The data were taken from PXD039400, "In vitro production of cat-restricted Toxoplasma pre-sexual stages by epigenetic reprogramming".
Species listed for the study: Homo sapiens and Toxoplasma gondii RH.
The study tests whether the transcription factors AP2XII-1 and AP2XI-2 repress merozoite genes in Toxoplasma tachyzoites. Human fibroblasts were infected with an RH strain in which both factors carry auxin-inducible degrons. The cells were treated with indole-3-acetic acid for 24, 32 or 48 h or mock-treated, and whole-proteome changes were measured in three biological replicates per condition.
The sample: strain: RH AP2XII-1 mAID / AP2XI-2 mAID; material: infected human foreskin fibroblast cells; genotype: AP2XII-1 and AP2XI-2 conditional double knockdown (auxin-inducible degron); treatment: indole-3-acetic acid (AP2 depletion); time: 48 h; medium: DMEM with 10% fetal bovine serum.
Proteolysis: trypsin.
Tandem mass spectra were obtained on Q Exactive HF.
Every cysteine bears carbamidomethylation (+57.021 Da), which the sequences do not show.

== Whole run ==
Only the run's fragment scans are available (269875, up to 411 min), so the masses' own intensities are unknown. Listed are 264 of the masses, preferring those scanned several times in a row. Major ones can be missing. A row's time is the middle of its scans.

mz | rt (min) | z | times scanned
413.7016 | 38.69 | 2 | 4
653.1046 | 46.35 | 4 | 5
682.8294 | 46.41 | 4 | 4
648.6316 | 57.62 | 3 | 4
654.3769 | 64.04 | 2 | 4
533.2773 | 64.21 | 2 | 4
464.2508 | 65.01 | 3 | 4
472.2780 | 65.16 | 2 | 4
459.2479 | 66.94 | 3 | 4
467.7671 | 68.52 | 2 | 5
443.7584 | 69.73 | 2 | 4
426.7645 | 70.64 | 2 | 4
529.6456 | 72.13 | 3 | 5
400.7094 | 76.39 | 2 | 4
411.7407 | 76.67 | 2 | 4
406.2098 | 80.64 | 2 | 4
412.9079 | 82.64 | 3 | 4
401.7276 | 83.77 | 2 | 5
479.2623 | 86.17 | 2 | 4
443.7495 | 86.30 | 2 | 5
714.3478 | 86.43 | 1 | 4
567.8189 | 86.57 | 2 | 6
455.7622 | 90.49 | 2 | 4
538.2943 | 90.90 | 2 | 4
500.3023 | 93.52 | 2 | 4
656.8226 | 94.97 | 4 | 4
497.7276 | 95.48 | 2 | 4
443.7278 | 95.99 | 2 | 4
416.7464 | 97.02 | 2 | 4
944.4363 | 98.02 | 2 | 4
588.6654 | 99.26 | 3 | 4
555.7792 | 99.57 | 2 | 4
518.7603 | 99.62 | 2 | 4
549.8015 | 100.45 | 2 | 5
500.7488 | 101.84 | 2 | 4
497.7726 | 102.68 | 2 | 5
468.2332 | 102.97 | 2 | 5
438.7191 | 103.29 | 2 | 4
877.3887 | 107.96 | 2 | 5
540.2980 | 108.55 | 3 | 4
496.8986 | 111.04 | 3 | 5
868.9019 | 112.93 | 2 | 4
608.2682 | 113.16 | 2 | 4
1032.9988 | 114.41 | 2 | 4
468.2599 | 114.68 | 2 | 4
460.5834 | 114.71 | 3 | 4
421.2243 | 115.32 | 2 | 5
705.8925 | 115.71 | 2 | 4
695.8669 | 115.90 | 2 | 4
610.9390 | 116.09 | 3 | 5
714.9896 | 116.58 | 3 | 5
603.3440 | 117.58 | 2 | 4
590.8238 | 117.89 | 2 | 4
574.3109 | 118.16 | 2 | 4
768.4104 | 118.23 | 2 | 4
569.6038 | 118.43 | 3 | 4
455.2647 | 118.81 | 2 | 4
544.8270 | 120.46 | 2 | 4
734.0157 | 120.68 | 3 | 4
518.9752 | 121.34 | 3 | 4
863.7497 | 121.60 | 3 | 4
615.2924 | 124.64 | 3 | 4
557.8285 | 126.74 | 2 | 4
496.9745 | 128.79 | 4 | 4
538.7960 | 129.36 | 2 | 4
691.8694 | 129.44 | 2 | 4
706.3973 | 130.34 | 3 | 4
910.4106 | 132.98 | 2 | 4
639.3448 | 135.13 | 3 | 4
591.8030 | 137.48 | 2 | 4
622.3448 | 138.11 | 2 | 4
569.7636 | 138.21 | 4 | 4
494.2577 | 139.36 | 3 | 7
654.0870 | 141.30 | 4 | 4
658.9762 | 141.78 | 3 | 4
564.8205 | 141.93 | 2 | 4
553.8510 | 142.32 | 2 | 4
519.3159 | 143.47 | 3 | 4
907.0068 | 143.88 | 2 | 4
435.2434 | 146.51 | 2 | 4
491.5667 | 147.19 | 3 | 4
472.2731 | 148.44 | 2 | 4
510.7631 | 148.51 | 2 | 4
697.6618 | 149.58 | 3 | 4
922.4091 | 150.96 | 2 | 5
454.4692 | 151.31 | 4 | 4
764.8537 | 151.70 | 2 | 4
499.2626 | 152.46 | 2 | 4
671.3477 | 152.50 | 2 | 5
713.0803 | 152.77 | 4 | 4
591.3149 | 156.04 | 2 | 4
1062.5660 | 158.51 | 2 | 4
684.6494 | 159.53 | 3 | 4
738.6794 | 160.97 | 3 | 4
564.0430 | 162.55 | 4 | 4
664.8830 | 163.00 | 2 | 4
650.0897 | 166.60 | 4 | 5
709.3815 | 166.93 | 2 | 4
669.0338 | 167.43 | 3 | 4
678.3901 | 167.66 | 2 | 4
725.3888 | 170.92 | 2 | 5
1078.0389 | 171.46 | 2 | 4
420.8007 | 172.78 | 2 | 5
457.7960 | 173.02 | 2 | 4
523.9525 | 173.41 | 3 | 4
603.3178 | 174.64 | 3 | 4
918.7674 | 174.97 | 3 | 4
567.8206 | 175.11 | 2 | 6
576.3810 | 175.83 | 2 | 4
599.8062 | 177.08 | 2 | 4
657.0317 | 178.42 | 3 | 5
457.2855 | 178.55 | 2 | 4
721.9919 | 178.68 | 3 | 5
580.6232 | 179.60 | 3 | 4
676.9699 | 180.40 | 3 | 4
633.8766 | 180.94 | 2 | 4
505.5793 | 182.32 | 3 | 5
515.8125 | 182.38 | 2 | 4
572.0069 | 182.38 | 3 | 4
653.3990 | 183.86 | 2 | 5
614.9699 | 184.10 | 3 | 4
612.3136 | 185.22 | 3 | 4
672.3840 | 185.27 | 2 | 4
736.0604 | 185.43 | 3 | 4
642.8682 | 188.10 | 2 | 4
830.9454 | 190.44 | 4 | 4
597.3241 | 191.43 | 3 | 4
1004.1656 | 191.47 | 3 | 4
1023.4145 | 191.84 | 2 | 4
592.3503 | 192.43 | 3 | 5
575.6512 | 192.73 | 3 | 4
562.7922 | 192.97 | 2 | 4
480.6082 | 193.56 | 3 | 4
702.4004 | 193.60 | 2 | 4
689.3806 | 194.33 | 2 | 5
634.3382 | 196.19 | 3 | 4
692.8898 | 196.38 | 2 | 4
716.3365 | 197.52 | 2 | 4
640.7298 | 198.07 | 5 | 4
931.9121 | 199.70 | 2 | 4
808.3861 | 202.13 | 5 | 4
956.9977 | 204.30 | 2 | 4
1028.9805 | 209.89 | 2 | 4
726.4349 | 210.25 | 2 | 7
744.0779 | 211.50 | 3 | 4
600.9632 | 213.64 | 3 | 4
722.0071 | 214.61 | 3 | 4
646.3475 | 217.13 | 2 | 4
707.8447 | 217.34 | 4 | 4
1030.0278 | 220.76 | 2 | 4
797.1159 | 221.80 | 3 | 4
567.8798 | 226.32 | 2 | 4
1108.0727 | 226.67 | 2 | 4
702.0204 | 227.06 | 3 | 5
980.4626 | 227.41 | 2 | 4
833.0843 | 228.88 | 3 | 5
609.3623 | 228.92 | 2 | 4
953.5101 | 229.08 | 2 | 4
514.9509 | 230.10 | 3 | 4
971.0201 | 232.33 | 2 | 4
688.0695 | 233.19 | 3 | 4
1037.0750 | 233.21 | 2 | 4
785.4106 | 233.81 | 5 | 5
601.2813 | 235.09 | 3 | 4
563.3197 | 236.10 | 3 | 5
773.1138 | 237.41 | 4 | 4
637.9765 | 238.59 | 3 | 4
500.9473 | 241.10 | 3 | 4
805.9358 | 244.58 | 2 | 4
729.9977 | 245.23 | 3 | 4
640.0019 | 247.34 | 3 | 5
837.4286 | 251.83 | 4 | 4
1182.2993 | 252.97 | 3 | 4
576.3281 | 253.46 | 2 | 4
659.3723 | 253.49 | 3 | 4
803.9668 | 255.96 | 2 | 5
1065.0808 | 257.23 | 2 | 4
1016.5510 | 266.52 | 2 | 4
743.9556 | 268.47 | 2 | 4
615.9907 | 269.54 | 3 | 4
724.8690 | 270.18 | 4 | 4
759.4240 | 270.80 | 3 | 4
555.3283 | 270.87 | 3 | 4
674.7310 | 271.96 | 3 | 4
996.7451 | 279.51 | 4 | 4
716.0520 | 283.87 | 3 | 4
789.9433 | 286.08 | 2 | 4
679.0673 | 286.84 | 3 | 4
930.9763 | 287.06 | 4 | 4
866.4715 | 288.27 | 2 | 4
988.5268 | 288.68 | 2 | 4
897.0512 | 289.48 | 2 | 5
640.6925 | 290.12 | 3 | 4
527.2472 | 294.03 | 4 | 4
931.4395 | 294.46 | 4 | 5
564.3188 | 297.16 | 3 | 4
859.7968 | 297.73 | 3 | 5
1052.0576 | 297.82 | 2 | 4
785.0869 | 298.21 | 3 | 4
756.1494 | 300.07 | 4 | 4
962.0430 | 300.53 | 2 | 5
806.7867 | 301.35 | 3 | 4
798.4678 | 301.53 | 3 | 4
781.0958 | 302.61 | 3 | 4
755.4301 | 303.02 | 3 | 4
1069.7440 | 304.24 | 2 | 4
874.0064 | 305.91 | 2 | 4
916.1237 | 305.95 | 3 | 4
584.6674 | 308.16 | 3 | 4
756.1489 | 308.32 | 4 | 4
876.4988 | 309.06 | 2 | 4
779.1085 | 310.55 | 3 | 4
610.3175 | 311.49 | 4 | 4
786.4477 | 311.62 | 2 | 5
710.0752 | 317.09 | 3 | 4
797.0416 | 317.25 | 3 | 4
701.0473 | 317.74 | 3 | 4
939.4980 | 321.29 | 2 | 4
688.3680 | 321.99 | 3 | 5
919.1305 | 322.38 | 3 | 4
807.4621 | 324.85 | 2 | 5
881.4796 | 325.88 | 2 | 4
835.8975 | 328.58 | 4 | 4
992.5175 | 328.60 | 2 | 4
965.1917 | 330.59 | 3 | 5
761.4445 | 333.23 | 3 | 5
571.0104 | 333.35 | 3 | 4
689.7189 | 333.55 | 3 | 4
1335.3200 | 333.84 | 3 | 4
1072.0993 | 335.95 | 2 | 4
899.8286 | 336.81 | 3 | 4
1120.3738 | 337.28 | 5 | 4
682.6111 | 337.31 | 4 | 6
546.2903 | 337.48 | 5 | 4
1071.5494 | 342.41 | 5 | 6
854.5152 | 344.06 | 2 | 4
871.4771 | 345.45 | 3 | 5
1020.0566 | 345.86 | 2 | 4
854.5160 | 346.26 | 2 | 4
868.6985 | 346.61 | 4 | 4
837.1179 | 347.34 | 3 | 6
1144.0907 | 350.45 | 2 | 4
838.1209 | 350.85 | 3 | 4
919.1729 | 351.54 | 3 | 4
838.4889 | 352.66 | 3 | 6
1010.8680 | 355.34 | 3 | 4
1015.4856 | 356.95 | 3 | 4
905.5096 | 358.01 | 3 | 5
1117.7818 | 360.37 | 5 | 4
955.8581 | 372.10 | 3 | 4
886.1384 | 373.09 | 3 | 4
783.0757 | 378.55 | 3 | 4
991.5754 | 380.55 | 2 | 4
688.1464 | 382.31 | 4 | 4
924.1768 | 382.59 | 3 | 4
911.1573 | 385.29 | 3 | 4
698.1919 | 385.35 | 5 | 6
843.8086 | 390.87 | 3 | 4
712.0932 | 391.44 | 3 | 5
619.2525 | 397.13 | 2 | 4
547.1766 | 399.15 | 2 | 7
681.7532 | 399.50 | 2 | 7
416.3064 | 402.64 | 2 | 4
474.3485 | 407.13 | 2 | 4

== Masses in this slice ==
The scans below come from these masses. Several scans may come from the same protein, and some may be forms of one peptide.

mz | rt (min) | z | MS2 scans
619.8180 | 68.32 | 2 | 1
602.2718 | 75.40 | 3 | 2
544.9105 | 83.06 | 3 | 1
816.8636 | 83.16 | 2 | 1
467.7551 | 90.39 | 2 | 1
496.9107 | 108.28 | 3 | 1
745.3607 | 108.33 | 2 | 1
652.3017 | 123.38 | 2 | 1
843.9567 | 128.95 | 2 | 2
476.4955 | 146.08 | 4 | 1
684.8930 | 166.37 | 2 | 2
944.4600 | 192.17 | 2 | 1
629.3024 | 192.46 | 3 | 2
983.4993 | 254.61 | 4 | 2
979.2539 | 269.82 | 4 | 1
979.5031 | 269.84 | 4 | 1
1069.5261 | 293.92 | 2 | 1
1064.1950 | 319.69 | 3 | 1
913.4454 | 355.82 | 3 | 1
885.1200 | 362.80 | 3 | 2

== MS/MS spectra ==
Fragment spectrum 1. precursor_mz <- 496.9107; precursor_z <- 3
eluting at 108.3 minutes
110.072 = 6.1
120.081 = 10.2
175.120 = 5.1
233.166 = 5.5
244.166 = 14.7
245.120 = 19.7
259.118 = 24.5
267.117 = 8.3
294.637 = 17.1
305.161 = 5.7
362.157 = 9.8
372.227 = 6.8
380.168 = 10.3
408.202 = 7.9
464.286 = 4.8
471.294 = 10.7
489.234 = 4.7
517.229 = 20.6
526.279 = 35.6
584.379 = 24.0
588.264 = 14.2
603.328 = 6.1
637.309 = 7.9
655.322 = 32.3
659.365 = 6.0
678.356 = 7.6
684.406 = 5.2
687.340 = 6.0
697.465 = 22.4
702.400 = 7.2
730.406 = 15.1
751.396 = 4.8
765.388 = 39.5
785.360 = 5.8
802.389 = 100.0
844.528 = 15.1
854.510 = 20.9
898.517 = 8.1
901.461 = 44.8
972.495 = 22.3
Fragment annotation:
175.120,y1+
526.279,y4+
655.322,y5+
802.389,y6+
901.461,y7+
972.495,y8+
380.168,b3+
517.229,b4+
259.118,b4++
588.264,b5+
294.637,b5++
687.340,b6+
305.161,y2-NH3+
637.309,y5-H2O+
785.360,y6-NH3+
362.157,b3-H2O+
489.234,a4+
110.072,immonium H
120.081,immonium F
Peptide matches:
  HNQHAVFEGFFR (99%)
Protein: Nicotinate phosphoribosyltransferase (TGRH88_022370, A0A7J6KHD8, Toxoplasma gondii)

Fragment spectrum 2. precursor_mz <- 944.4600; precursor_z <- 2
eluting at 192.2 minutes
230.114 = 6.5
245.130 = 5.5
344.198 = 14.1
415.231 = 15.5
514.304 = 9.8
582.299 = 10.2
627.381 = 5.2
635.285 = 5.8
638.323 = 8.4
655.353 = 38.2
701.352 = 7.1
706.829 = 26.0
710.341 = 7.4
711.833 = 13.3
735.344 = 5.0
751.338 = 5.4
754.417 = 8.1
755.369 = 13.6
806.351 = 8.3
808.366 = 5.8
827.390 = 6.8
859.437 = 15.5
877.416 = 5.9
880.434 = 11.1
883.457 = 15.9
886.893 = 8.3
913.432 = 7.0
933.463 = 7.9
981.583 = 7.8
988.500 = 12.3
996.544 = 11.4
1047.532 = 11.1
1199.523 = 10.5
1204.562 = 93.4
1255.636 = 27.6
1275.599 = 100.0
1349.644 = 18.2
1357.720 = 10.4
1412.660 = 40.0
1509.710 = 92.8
Fragment annotation:
859.437,y6+
988.500,y7+
1204.562,y9+
1275.599,y10+
1412.660,y11+
706.829,y11++
1509.710,y12+
755.369,y12++
230.114,b2+
751.338,b7-H2O+
245.130,internal-FP
Peptide matches:
  TQFPHASEEFFNYLR selected as M+2 (90%)
Protein: Nicotinate phosphoribosyltransferase (TGRH88_022370, A0A7J6KHD8, Toxoplasma gondii)

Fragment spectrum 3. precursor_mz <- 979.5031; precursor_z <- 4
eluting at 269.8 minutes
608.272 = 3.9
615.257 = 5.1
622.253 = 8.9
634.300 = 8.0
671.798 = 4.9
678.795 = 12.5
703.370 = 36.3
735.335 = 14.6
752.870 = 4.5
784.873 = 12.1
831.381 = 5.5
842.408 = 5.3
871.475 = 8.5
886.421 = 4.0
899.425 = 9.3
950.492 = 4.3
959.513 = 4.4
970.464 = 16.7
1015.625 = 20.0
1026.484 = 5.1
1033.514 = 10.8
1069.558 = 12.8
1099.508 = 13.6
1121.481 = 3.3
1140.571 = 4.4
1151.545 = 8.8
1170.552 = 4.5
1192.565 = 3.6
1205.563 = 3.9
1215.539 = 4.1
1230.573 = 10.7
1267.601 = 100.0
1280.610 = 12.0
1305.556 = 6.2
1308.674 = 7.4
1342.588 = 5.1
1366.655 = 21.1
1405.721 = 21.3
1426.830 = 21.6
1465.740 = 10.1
Fragment annotation:
1069.558,y10+
1140.571,y11+
1308.674,y13+
1405.721,y14+
703.370,y14++
831.381,b8+
1099.508,b20++
735.335,b14-H2O++
1026.484,b19-NH3++
Peptide matches:
  GTMAHSFVTSFSSFDQLKPELVVPPAAPTDAALQPEK selected as M+1 (60%)
Protein: Nicotinate phosphoribosyltransferase (TGRH88_022370, A0A7J6KHD8, Toxoplasma gondii), if the peptide is right

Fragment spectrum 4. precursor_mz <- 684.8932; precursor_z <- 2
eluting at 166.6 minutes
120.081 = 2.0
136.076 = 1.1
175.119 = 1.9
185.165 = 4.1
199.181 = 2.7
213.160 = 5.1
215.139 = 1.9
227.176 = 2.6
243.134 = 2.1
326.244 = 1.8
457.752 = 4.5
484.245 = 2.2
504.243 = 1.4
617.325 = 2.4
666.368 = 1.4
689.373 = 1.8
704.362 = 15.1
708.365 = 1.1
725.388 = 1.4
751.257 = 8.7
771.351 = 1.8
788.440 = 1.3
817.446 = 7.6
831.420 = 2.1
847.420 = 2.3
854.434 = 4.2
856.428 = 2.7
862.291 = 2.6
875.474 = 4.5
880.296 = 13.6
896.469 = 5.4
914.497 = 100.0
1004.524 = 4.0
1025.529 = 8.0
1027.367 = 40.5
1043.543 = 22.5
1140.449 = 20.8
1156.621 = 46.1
Fragment annotation:
175.119,y1+
504.243,y4+
617.325,y5+
704.362,y6+
817.446,y7+
914.497,y8+
457.752,y8++
1043.543,y9+
1156.621,y10+
213.160,b2+
326.244,b3+
1025.529,y9-H2O+
185.165,a2+
215.139,internal-LE-CO
243.134,internal-LE
Peptide matches:
  LVLEPLSLEEAR (99%)
Protein: Nicotinate phosphoribosyltransferase (TGRH88_022370, A0A7J6KHD8, Toxoplasma gondii)

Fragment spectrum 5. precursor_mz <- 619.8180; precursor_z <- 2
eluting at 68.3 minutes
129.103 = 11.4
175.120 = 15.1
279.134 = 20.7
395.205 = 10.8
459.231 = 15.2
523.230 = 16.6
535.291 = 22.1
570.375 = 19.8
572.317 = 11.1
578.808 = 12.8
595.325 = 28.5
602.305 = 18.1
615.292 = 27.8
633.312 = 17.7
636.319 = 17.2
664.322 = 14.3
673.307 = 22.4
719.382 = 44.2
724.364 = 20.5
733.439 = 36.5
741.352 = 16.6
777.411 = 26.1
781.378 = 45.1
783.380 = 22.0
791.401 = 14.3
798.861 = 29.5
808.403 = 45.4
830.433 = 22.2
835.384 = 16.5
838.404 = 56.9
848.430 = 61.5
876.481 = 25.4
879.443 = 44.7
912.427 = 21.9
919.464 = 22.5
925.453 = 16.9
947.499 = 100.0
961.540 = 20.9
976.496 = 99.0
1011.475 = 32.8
Fragment annotation:
175.120,y1+
523.230,y4+
636.319,y5+
783.380,y6+
912.427,y7+
1011.475,y8+
459.231,y4-CH4SO+
572.317,y5-CH4SO+
719.382,y6-CH4SO+
848.430,y7-CH4SO+
947.499,y8-CH4SO+
Peptide matches:
  QVVEFISNM[Oxidation]R (90%)
Protein: Nicotinate phosphoribosyltransferase (TGRH88_022370, A0A7J6KHD8, Toxoplasma gondii)

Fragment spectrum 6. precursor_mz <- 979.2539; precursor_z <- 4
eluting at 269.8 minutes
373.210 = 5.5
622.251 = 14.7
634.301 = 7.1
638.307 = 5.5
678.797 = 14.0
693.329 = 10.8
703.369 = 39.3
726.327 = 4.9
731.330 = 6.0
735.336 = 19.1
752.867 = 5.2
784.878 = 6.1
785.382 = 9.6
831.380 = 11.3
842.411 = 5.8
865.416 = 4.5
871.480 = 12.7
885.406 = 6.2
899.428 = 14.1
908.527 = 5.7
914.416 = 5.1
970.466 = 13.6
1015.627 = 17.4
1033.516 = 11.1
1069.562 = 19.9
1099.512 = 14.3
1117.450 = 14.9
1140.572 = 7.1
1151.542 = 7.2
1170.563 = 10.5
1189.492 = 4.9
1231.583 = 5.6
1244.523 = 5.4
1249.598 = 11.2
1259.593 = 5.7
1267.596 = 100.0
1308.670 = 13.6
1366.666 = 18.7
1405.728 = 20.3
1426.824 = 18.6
Fragment annotation:
373.210,y3+
1069.562,y10+
1140.572,y11+
1308.670,y13+
1405.728,y14+
703.369,y14++
831.380,b8+
1099.512,b20++
914.416,b9-H2O+
735.336,b14-H2O++
Peptide matches:
  GTMAHSFVTSFSSFDQLKPELVVPPAAPTDAALQPEK (60%)
Protein: Nicotinate phosphoribosyltransferase (TGRH88_022370, A0A7J6KHD8, Toxoplasma gondii), if the peptide is right

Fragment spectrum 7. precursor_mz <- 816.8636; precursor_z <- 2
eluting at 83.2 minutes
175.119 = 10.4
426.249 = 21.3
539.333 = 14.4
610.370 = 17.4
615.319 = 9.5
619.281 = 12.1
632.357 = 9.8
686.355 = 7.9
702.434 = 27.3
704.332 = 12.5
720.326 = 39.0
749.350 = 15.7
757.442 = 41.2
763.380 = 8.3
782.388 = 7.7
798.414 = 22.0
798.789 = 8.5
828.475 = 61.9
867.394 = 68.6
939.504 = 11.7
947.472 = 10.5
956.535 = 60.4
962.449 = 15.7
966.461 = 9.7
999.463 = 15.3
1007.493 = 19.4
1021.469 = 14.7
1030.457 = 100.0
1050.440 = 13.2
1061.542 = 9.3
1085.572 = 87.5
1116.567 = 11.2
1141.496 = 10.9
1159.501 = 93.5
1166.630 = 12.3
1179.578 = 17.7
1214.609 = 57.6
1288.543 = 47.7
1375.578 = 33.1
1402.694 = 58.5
Fragment annotation:
175.119,y1+
619.281,y4+
720.326,y5+
867.394,y6+
1030.457,y7+
1159.501,y8+
1288.543,y9+
1375.578,y10+
1141.496,y8-H2O+
Peptide matches:
  VSASEEYFTCFHR (99%)
Protein: Nicotinate phosphoribosyltransferase (TGRH88_022370, A0A7J6KHD8, Toxoplasma gondii)
Apparently also in the isolation window: TESTEEQAFALGPPR (2+), giving y4+ 426.249, y5+ 539.333, y6+ 610.370, y7+ 757.442, y8+ 828.475, y9+ 956.535, y10+ 1085.572, y13+ 1402.694

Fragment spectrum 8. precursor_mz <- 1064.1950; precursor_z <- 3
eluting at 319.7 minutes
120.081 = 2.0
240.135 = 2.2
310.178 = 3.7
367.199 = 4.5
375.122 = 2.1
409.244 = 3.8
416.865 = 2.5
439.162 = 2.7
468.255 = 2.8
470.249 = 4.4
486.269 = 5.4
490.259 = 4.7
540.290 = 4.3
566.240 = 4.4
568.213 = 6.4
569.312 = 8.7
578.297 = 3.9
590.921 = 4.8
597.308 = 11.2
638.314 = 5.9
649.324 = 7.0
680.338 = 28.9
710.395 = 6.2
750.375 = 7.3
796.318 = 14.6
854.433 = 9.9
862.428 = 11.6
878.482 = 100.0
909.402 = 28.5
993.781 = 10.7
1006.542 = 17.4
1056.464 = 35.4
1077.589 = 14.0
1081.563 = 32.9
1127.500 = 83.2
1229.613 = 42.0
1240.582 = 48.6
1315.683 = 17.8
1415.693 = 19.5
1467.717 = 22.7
Fragment annotation:
310.178,y2+
409.244,y3+
540.290,y4+
597.308,y5+
710.395,y6+
878.482,y8+
1006.542,y9+
1077.589,y10+
439.162,b4+
796.318,b7+
909.402,b8+
1056.464,b9+
1127.500,b10+
1240.582,b11+
470.249,internal-PALGM
569.312,internal-PALGMV
120.081,immonium F
Peptide matches:
  DEGHEIDIFAIGTNLVTCQAQPALGMVYK (99%)
Protein: Nicotinate phosphoribosyltransferase (TGRH88_022370, A0A7J6KHD8, Toxoplasma gondii)

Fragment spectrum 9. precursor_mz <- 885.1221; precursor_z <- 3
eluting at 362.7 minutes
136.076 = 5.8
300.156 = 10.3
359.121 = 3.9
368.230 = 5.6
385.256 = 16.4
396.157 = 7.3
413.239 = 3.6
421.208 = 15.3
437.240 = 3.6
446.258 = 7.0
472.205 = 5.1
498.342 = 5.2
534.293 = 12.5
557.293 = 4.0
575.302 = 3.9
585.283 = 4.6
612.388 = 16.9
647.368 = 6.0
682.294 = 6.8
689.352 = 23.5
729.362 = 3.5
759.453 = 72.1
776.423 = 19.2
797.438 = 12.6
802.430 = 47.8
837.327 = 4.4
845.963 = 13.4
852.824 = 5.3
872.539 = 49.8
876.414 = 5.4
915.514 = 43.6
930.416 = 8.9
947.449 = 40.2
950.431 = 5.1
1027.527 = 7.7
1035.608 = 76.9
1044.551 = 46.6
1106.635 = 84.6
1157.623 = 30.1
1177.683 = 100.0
Fragment annotation:
385.256,y3+
498.342,y4+
612.388,y5+
759.453,y6+
872.539,y7+
1035.608,y8+
1106.635,y9+
1177.683,y10+
368.230,y3-NH3+
396.157,b3-H2O+
421.208,internal-SYLG
136.076,immonium Y
Peptide matches:
  YSYLGGFDGTSNTLAAYLFNIPLR (90%)
Protein: Nicotinate phosphoribosyltransferase (TGRH88_022370, A0A7J6KHD8, Toxoplasma gondii)

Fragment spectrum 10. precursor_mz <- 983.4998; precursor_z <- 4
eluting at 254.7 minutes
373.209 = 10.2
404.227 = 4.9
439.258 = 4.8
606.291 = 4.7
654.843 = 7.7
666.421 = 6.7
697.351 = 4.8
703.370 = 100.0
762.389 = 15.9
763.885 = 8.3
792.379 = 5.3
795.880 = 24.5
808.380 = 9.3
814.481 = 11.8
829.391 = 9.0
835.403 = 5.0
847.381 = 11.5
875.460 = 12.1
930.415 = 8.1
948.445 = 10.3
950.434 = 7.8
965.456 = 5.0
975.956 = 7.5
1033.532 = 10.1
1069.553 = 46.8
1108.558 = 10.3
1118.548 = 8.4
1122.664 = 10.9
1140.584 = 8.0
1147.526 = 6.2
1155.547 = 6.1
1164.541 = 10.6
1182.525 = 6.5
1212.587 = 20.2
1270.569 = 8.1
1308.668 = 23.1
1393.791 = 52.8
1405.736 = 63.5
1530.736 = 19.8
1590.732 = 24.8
Fragment annotation:
373.209,y3+
1069.553,y10+
1140.584,y11+
1308.668,y13+
654.843,y13++
1405.736,y14+
703.370,y14++
847.381,b8+
1182.525,b11+
930.415,b17++
1155.547,b21-NH3++
439.258,internal-PELV
Peptide matches:
  GTM[Oxidation]AHSFVTSFSSFDQLKPELVVPPAAPTDAALQPEK selected as M+1 (50%)
  GTM[Oxidation]AHSFVTSFSSFDQ[Deamidated]LKPELVVPPAAPTDAALQPEK (5%)
A deamidated peptide is hard to tell from a heavier isotope of the unmodified one.
Protein: Nicotinate phosphoribosyltransferase (TGRH88_022370, A0A7J6KHD8, Toxoplasma gondii), if the peptide is right

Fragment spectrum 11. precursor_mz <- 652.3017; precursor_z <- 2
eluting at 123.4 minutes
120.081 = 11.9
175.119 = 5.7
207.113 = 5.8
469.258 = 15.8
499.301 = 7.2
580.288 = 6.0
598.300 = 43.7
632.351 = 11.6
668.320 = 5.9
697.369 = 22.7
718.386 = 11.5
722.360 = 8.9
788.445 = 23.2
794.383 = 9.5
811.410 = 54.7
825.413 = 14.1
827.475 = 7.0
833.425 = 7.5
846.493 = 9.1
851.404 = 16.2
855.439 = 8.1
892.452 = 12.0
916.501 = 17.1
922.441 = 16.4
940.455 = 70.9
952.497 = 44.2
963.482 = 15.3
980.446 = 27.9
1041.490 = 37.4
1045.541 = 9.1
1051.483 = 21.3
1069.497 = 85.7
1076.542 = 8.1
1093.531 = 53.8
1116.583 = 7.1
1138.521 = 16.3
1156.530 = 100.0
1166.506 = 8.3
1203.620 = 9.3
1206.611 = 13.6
Fragment annotation:
175.119,y1+
469.258,y3+
598.300,y4+
697.369,y5+
811.410,y6+
940.455,y7+
1069.497,y8+
1156.530,y9+
580.288,y4-H2O+
794.383,y6-NH3+
922.441,y7-H2O+
1051.483,y8-H2O+
1138.521,y9-H2O+
207.113,a2+
120.081,immonium F
Peptide matches:
  FSEENVEFFR (99%)
Protein: Nicotinate phosphoribosyltransferase (TGRH88_022370, A0A7J6KHD8, Toxoplasma gondii)

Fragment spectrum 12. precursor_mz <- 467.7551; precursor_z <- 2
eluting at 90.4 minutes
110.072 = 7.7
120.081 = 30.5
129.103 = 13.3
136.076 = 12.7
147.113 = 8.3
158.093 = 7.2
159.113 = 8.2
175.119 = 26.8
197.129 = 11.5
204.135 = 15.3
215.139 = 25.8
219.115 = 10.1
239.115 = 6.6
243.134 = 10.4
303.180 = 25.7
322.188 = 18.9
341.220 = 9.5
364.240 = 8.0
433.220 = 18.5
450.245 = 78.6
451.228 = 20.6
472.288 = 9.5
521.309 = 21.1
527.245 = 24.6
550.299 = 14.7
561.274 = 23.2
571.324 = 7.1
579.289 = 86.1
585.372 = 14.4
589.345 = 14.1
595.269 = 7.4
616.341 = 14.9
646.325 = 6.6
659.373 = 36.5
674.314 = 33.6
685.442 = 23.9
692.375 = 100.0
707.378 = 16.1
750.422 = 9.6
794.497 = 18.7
Fragment annotation:
175.119,y1+
303.180,y3+
450.245,y4+
579.289,y5+
692.375,y6+
243.134,b2+
158.093,y1-NH3+
433.220,y4-NH3+
561.274,y5-H2O+
215.139,a2+
120.081,immonium F
Peptide matches:
  ELLEFGAR (90%)
Protein: Nicotinate phosphoribosyltransferase (TGRH88_022370, A0A7J6KHD8, Toxoplasma gondii)

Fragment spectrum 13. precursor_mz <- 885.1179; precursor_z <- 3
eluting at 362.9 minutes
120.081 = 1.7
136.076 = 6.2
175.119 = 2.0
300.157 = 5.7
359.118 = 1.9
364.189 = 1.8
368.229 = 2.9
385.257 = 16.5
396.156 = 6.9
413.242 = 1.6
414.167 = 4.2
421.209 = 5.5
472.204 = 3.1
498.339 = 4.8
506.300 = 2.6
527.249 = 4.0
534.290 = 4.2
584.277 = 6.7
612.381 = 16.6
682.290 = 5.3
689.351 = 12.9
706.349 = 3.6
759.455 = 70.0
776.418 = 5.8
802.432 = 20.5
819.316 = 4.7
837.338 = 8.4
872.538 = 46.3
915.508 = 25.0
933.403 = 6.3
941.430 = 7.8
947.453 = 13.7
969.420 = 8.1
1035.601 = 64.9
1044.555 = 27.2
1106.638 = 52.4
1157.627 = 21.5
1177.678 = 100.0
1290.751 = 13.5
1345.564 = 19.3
The same precursor as scan 9 and at about the same time. Shared peaks include that scan's y3+, y4+, y5+, y6+, y7+, y8+, y9+ and y10+.
Fragment annotation:
175.119,y1+
385.257,y3+
498.339,y4+
612.381,y5+
759.455,y6+
872.538,y7+
1035.601,y8+
1106.638,y9+
1177.678,y10+
1290.751,y11+
414.167,b3+
527.249,b4+
584.277,b5+
368.229,y3-NH3+
396.156,b3-H2O+
1345.564,b13-H2O+
364.189,internal-SYL
421.209,internal-SYLG
120.081,immonium F
136.076,immonium Y
Peptide matches:
  YSYLGGFDGTSNTLAAYLFNIPLR (99%)
Protein: Nicotinate phosphoribosyltransferase (TGRH88_022370, A0A7J6KHD8, Toxoplasma gondii)

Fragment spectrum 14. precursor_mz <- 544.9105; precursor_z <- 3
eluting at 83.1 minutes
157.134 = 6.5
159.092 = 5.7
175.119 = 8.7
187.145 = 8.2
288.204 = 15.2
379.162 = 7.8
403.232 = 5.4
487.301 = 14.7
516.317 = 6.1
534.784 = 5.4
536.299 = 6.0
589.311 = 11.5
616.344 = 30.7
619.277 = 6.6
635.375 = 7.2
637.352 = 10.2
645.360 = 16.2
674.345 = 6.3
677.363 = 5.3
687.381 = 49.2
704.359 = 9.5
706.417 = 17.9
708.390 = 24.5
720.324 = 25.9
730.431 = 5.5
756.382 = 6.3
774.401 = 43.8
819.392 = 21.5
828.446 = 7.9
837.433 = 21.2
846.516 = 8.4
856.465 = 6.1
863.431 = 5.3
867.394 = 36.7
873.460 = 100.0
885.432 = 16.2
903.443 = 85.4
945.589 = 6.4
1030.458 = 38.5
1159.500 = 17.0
The same neutral mass as scan 7, in a different charge state and at about the same time. Shared peaks include that scan's y1+, y4+, y5+, y6+, y7+ and y8+.
Fragment annotation:
175.119,y1+
619.277,y4+
720.324,y5+
867.394,y6+
1030.458,y7+
1159.500,y8+
Peptide matches:
  VSASEEYFTCFHR (99%)
Protein: Nicotinate phosphoribosyltransferase (TGRH88_022370, A0A7J6KHD8, Toxoplasma gondii)
Apparently also in the isolation window: TLWAEGGVVR (2+), giving y5+ 487.301, y6+ 616.344, y7+ 687.381, y8+ 873.460

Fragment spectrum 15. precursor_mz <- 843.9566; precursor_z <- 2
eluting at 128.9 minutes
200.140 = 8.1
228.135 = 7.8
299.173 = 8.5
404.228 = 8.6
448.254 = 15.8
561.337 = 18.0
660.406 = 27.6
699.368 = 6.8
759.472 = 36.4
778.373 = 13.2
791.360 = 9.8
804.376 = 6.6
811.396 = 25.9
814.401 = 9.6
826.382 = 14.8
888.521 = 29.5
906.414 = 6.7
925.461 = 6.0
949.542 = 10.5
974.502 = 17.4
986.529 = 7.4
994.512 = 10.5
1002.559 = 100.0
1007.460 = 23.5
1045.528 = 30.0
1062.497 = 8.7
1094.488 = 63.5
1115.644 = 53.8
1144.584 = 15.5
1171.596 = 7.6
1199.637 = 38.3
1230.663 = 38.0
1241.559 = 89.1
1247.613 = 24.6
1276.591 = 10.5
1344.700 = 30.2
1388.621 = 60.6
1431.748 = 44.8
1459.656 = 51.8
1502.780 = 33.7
Fragment annotation:
448.254,y4+
561.337,y5+
660.406,y6+
759.472,y7+
888.521,y8+
1002.559,y9+
1115.644,y10+
1230.663,y11+
1344.700,y12+
1431.748,y13+
1502.780,y14+
Peptide matches:
  IAASNDLNEVVISSVR (99%)
Protein: Nicotinate phosphoribosyltransferase (TGRH88_022370, A0A7J6KHD8, Toxoplasma gondii)
Apparently also in the isolation window: NIAFFSTNCVEGTAR (2+), giving b2+ 228.135, b3+ 299.173, y4+ 404.228, y8+ 906.414, y9+ 1007.460, y10+ 1094.488, y11+ 1241.559, y12+ 1388.621

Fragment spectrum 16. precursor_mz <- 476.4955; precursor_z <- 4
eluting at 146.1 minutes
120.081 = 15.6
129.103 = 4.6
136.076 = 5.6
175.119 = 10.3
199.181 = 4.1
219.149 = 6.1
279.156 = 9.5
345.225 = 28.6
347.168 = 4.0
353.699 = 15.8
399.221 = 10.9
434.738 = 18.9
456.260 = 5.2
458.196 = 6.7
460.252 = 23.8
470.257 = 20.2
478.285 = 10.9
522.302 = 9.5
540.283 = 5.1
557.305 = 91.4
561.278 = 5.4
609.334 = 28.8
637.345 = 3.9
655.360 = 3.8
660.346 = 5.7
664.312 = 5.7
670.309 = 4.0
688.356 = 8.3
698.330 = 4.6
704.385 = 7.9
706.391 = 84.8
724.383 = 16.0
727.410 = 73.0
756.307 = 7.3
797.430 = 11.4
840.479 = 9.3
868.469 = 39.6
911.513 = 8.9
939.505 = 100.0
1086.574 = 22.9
Fragment annotation:
175.119,y1+
345.225,y3+
460.252,y4+
557.305,y5+
279.156,y5++
655.360,b5+
797.430,b7+
399.221,b7++
868.469,b8+
434.738,b8++
939.505,b9+
470.257,b9++
1086.574,b10+
540.283,y5-NH3+
637.345,b5-H2O+
840.479,a8+
911.513,a9+
120.081,immonium F
Peptide matches:
  KLFHEAAAAFEMPDLGR (99%)
Protein: Nicotinate phosphoribosyltransferase (TGRH88_022370, A0A7J6KHD8, Toxoplasma gondii)

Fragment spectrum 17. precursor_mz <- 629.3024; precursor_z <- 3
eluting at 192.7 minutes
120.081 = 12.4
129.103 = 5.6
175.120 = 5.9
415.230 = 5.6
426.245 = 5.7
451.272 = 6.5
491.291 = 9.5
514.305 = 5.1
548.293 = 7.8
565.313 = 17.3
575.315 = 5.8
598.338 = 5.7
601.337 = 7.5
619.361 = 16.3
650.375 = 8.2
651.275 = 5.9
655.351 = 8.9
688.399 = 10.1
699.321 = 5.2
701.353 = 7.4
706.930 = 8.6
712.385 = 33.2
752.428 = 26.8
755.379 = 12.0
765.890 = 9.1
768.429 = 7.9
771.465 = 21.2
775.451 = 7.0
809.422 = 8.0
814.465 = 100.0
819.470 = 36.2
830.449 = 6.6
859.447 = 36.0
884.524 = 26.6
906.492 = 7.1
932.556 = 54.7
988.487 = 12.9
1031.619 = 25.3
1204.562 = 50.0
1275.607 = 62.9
Fragment annotation:
175.120,y1+
451.272,y3+
565.313,y4+
712.385,y5+
859.447,y6+
988.487,y7+
1204.562,y9+
1275.607,y10+
548.293,y4-NH3+
651.275,internal-PHASEE
120.081,immonium F
Peptide matches:
  TQFPHASEEFFNYLR (99%)
Protein: Nicotinate phosphoribosyltransferase (TGRH88_022370, A0A7J6KHD8, Toxoplasma gondii)

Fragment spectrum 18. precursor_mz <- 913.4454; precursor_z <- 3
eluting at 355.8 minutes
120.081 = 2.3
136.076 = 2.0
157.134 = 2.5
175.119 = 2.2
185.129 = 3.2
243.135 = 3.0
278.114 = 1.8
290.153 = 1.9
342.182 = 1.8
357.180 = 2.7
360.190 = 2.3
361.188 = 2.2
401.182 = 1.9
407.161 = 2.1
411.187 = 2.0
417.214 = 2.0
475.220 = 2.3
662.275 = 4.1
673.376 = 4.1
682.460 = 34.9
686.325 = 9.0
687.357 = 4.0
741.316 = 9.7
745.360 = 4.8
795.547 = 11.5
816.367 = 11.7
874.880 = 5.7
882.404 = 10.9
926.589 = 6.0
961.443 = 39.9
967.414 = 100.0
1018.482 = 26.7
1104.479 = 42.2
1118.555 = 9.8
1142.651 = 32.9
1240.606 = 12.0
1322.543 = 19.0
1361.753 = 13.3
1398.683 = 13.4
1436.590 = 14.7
Fragment annotation:
175.119,y1+
741.316,y5+
967.414,y7+
1104.479,y8+
1322.543,y9+
882.404,y13++
961.443,y15++
185.129,b2+
157.134,a2+
243.135,internal-LE
278.114,internal-NY
357.180,internal-LEN
120.081,immonium F
136.076,immonium Y
Peptide matches:
  AILENYISALNTLW[Dioxidation]HPECFVCR (40%)
Protein: Paxillin (PXN, P49023, Homo sapiens), if the peptide is right

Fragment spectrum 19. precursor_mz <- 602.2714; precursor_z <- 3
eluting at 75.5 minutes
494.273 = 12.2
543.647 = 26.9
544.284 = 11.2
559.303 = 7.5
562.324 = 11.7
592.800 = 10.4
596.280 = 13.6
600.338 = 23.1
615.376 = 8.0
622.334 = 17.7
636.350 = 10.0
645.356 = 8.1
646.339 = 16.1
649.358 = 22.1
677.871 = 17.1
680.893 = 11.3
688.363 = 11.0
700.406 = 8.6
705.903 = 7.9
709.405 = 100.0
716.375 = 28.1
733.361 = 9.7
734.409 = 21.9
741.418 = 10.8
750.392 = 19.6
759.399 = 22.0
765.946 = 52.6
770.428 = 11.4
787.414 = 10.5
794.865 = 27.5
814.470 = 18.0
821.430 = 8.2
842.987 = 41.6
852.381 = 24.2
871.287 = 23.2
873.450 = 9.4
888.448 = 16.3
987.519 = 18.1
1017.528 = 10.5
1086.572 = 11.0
Fragment annotation:
494.273,y4+
622.334,y5+
750.392,y6+
821.430,y7+
871.287,b8+
733.361,y6-NH3+
Peptide matches:
  VDATEESDLAQQYGVR + an aluminium ion in place of three protons (+23.958 Da) (site open) (40%)
Protein: Protein disulfide-isomerase (P4HB, P07237, Homo sapiens), if the peptide is right

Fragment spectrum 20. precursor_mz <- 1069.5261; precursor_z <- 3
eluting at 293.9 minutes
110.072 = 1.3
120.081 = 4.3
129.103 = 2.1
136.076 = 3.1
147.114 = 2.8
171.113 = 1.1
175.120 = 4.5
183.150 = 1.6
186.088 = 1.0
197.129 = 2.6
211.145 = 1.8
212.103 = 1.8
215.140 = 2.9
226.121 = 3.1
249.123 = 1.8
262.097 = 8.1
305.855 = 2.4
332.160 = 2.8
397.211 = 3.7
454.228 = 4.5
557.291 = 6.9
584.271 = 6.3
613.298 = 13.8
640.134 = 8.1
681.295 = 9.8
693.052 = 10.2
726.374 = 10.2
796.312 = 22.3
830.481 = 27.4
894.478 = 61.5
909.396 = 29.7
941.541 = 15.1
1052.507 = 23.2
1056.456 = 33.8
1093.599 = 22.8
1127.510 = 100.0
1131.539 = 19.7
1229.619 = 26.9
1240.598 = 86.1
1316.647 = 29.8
Against scan 8, the neutral mass is about 15.99 Da heavier. Shared peaks include scan 8's b7+, b8+, b9+, b10+ and b11+. Moved by the same mass: scan 8's y5+ to 613.298, y6+ to 726.374, y8+ to 894.478.
Fragment annotation:
147.114,y1+
613.298,y5+
726.374,y6+
894.478,y8+
681.295,b6+
796.312,b7+
909.396,b8+
1056.456,b9+
1127.510,b10+
1240.598,b11+
129.103,y1-H2O+
830.481,y8-CH4SO+
171.113,internal-IG
226.121,internal-QP
110.072,immonium H
120.081,immonium F
136.076,immonium Y
Peptide matches:
  DEGHEIDIFAIGTNLVTCQAQPALGM[Oxidation]VYK (90%)
Protein: Nicotinate phosphoribosyltransferase (TGRH88_022370, A0A7J6KHD8, Toxoplasma gondii)

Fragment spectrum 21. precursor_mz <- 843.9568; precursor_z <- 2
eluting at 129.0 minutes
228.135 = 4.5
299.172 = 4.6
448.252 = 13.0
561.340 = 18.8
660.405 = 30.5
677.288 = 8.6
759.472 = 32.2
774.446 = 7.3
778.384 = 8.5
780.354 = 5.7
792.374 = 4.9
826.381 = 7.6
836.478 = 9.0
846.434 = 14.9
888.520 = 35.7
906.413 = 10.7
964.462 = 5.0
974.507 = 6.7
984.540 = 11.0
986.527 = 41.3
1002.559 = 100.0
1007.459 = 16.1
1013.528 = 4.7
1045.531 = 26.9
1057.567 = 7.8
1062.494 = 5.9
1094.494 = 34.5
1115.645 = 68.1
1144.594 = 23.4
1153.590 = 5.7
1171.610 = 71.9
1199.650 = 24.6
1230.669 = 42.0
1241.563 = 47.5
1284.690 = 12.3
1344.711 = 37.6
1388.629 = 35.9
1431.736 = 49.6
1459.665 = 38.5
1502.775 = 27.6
Same precursor as scan 15 and at about the same time. The peaks in common include scan 15's y7+, y8+, y9+, y10+, y11+, y12+, y13+ and y14+.
Fragment annotation:
448.252,y4+
561.340,y5+
660.405,y6+
759.472,y7+
888.520,y8+
1002.559,y9+
1115.645,y10+
1230.669,y11+
1344.711,y12+
1431.736,y13+
1502.775,y14+
984.540,y9-H2O+
Peptide matches:
  IAASNDLNEVVISSVR (99%)
Protein: Nicotinate phosphoribosyltransferase (TGRH88_022370, A0A7J6KHD8, Toxoplasma gondii)
Apparently also in the isolation window: NIAFFSTNCVEGTAR (2+), giving b2+ 228.135, b3+ 299.172, y8+ 906.413, y9+ 1007.459, y10+ 1094.494, y11+ 1241.563, y12+ 1388.629, y13+ 1459.665

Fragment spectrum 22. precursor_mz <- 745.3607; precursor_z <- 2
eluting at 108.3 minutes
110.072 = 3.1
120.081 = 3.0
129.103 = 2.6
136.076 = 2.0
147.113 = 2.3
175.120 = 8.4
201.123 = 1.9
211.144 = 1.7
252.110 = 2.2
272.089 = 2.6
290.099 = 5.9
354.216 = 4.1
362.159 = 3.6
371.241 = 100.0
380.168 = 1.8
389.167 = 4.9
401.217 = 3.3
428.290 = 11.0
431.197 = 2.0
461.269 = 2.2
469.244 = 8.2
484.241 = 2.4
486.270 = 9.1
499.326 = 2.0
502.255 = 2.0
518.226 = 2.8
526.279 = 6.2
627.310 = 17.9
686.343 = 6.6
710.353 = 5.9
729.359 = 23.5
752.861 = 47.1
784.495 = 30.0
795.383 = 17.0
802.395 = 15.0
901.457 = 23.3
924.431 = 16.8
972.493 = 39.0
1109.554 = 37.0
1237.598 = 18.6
Fragment annotation:
175.120,y1+
526.279,y4+
802.395,y6+
901.457,y7+
972.493,y8+
1109.554,y9+
1237.598,y10+
252.110,b2+
380.168,b3+
362.159,b3-H2O+
110.072,immonium H
120.081,immonium F
Peptide matches:
  HNQHAVFEGFFR selected as M+1 (99%)
Protein: Nicotinate phosphoribosyltransferase (TGRH88_022370, A0A7J6KHD8, Toxoplasma gondii)

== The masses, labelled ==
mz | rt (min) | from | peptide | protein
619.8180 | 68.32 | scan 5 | QVVEFISNM[Oxidation]R | Nicotinate phosphoribosyltransferase (A0A7J6KHD8)
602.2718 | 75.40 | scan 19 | VDATEESDLAQQYGVR + an aluminium ion in place of three protons (+23.958 Da) (site open) (only a guess) | P4HB, if the peptide is right
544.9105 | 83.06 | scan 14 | VSASEEYFTCFHR | Nicotinate phosphoribosyltransferase (A0A7J6KHD8)
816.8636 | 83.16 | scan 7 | VSASEEYFTCFHR | Nicotinate phosphoribosyltransferase (A0A7J6KHD8)
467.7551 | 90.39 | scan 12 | ELLEFGAR | Nicotinate phosphoribosyltransferase (A0A7J6KHD8)
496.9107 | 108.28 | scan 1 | HNQHAVFEGFFR | Nicotinate phosphoribosyltransferase (A0A7J6KHD8)
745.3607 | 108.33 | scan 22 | HNQHAVFEGFFR selected as M+1 | Nicotinate phosphoribosyltransferase (A0A7J6KHD8)
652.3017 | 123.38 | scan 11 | FSEENVEFFR | Nicotinate phosphoribosyltransferase (A0A7J6KHD8)
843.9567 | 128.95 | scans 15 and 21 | IAASNDLNEVVISSVR | Nicotinate phosphoribosyltransferase (A0A7J6KHD8)
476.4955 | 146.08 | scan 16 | KLFHEAAAAFEMPDLGR | Nicotinate phosphoribosyltransferase (A0A7J6KHD8)
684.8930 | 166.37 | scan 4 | LVLEPLSLEEAR | Nicotinate phosphoribosyltransferase (A0A7J6KHD8)
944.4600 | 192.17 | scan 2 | TQFPHASEEFFNYLR selected as M+2 | Nicotinate phosphoribosyltransferase (A0A7J6KHD8)
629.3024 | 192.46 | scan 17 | TQFPHASEEFFNYLR | Nicotinate phosphoribosyltransferase (A0A7J6KHD8)
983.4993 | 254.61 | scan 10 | GTM[Oxidation]AHSFVTSFSSFDQLKPELVVPPAAPTDAALQPEK selected as M+1 (uncertain) | Nicotinate phosphoribosyltransferase (A0A7J6KHD8), if the peptide is right
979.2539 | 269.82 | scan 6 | GTMAHSFVTSFSSFDQLKPELVVPPAAPTDAALQPEK (uncertain) | Nicotinate phosphoribosyltransferase (A0A7J6KHD8), if the peptide is right
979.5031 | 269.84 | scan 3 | GTMAHSFVTSFSSFDQLKPELVVPPAAPTDAALQPEK selected as M+1 (uncertain) | Nicotinate phosphoribosyltransferase (A0A7J6KHD8), if the peptide is right
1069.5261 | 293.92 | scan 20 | DEGHEIDIFAIGTNLVTCQAQPALGM[Oxidation]VYK | Nicotinate phosphoribosyltransferase (A0A7J6KHD8)
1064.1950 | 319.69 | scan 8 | DEGHEIDIFAIGTNLVTCQAQPALGMVYK | Nicotinate phosphoribosyltransferase (A0A7J6KHD8)
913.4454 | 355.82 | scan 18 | AILENYISALNTLW[Dioxidation]HPECFVCR (only a guess) | PXN, if the peptide is right
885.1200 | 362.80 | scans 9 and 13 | YSYLGGFDGTSNTLAAYLFNIPLR | Nicotinate phosphoribosyltransferase (A0A7J6KHD8)

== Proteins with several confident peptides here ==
- Scans 1, 2, 4, 5, 7, 8, 9, 11, 12, 13, 14, 15, 16, 17, 20, 21 and 22: 11 peptides of Nicotinate phosphoribosyltransferase (TGRH88_022370, A0A7J6KHD8, Toxoplasma gondii). These scans cover residues 59-70, 86-120, 187-194, 208-231, 378-394, 397-441, 529-540 and 565-577 of its 589 residues. Scans 3, 6 and 10 may belong here too.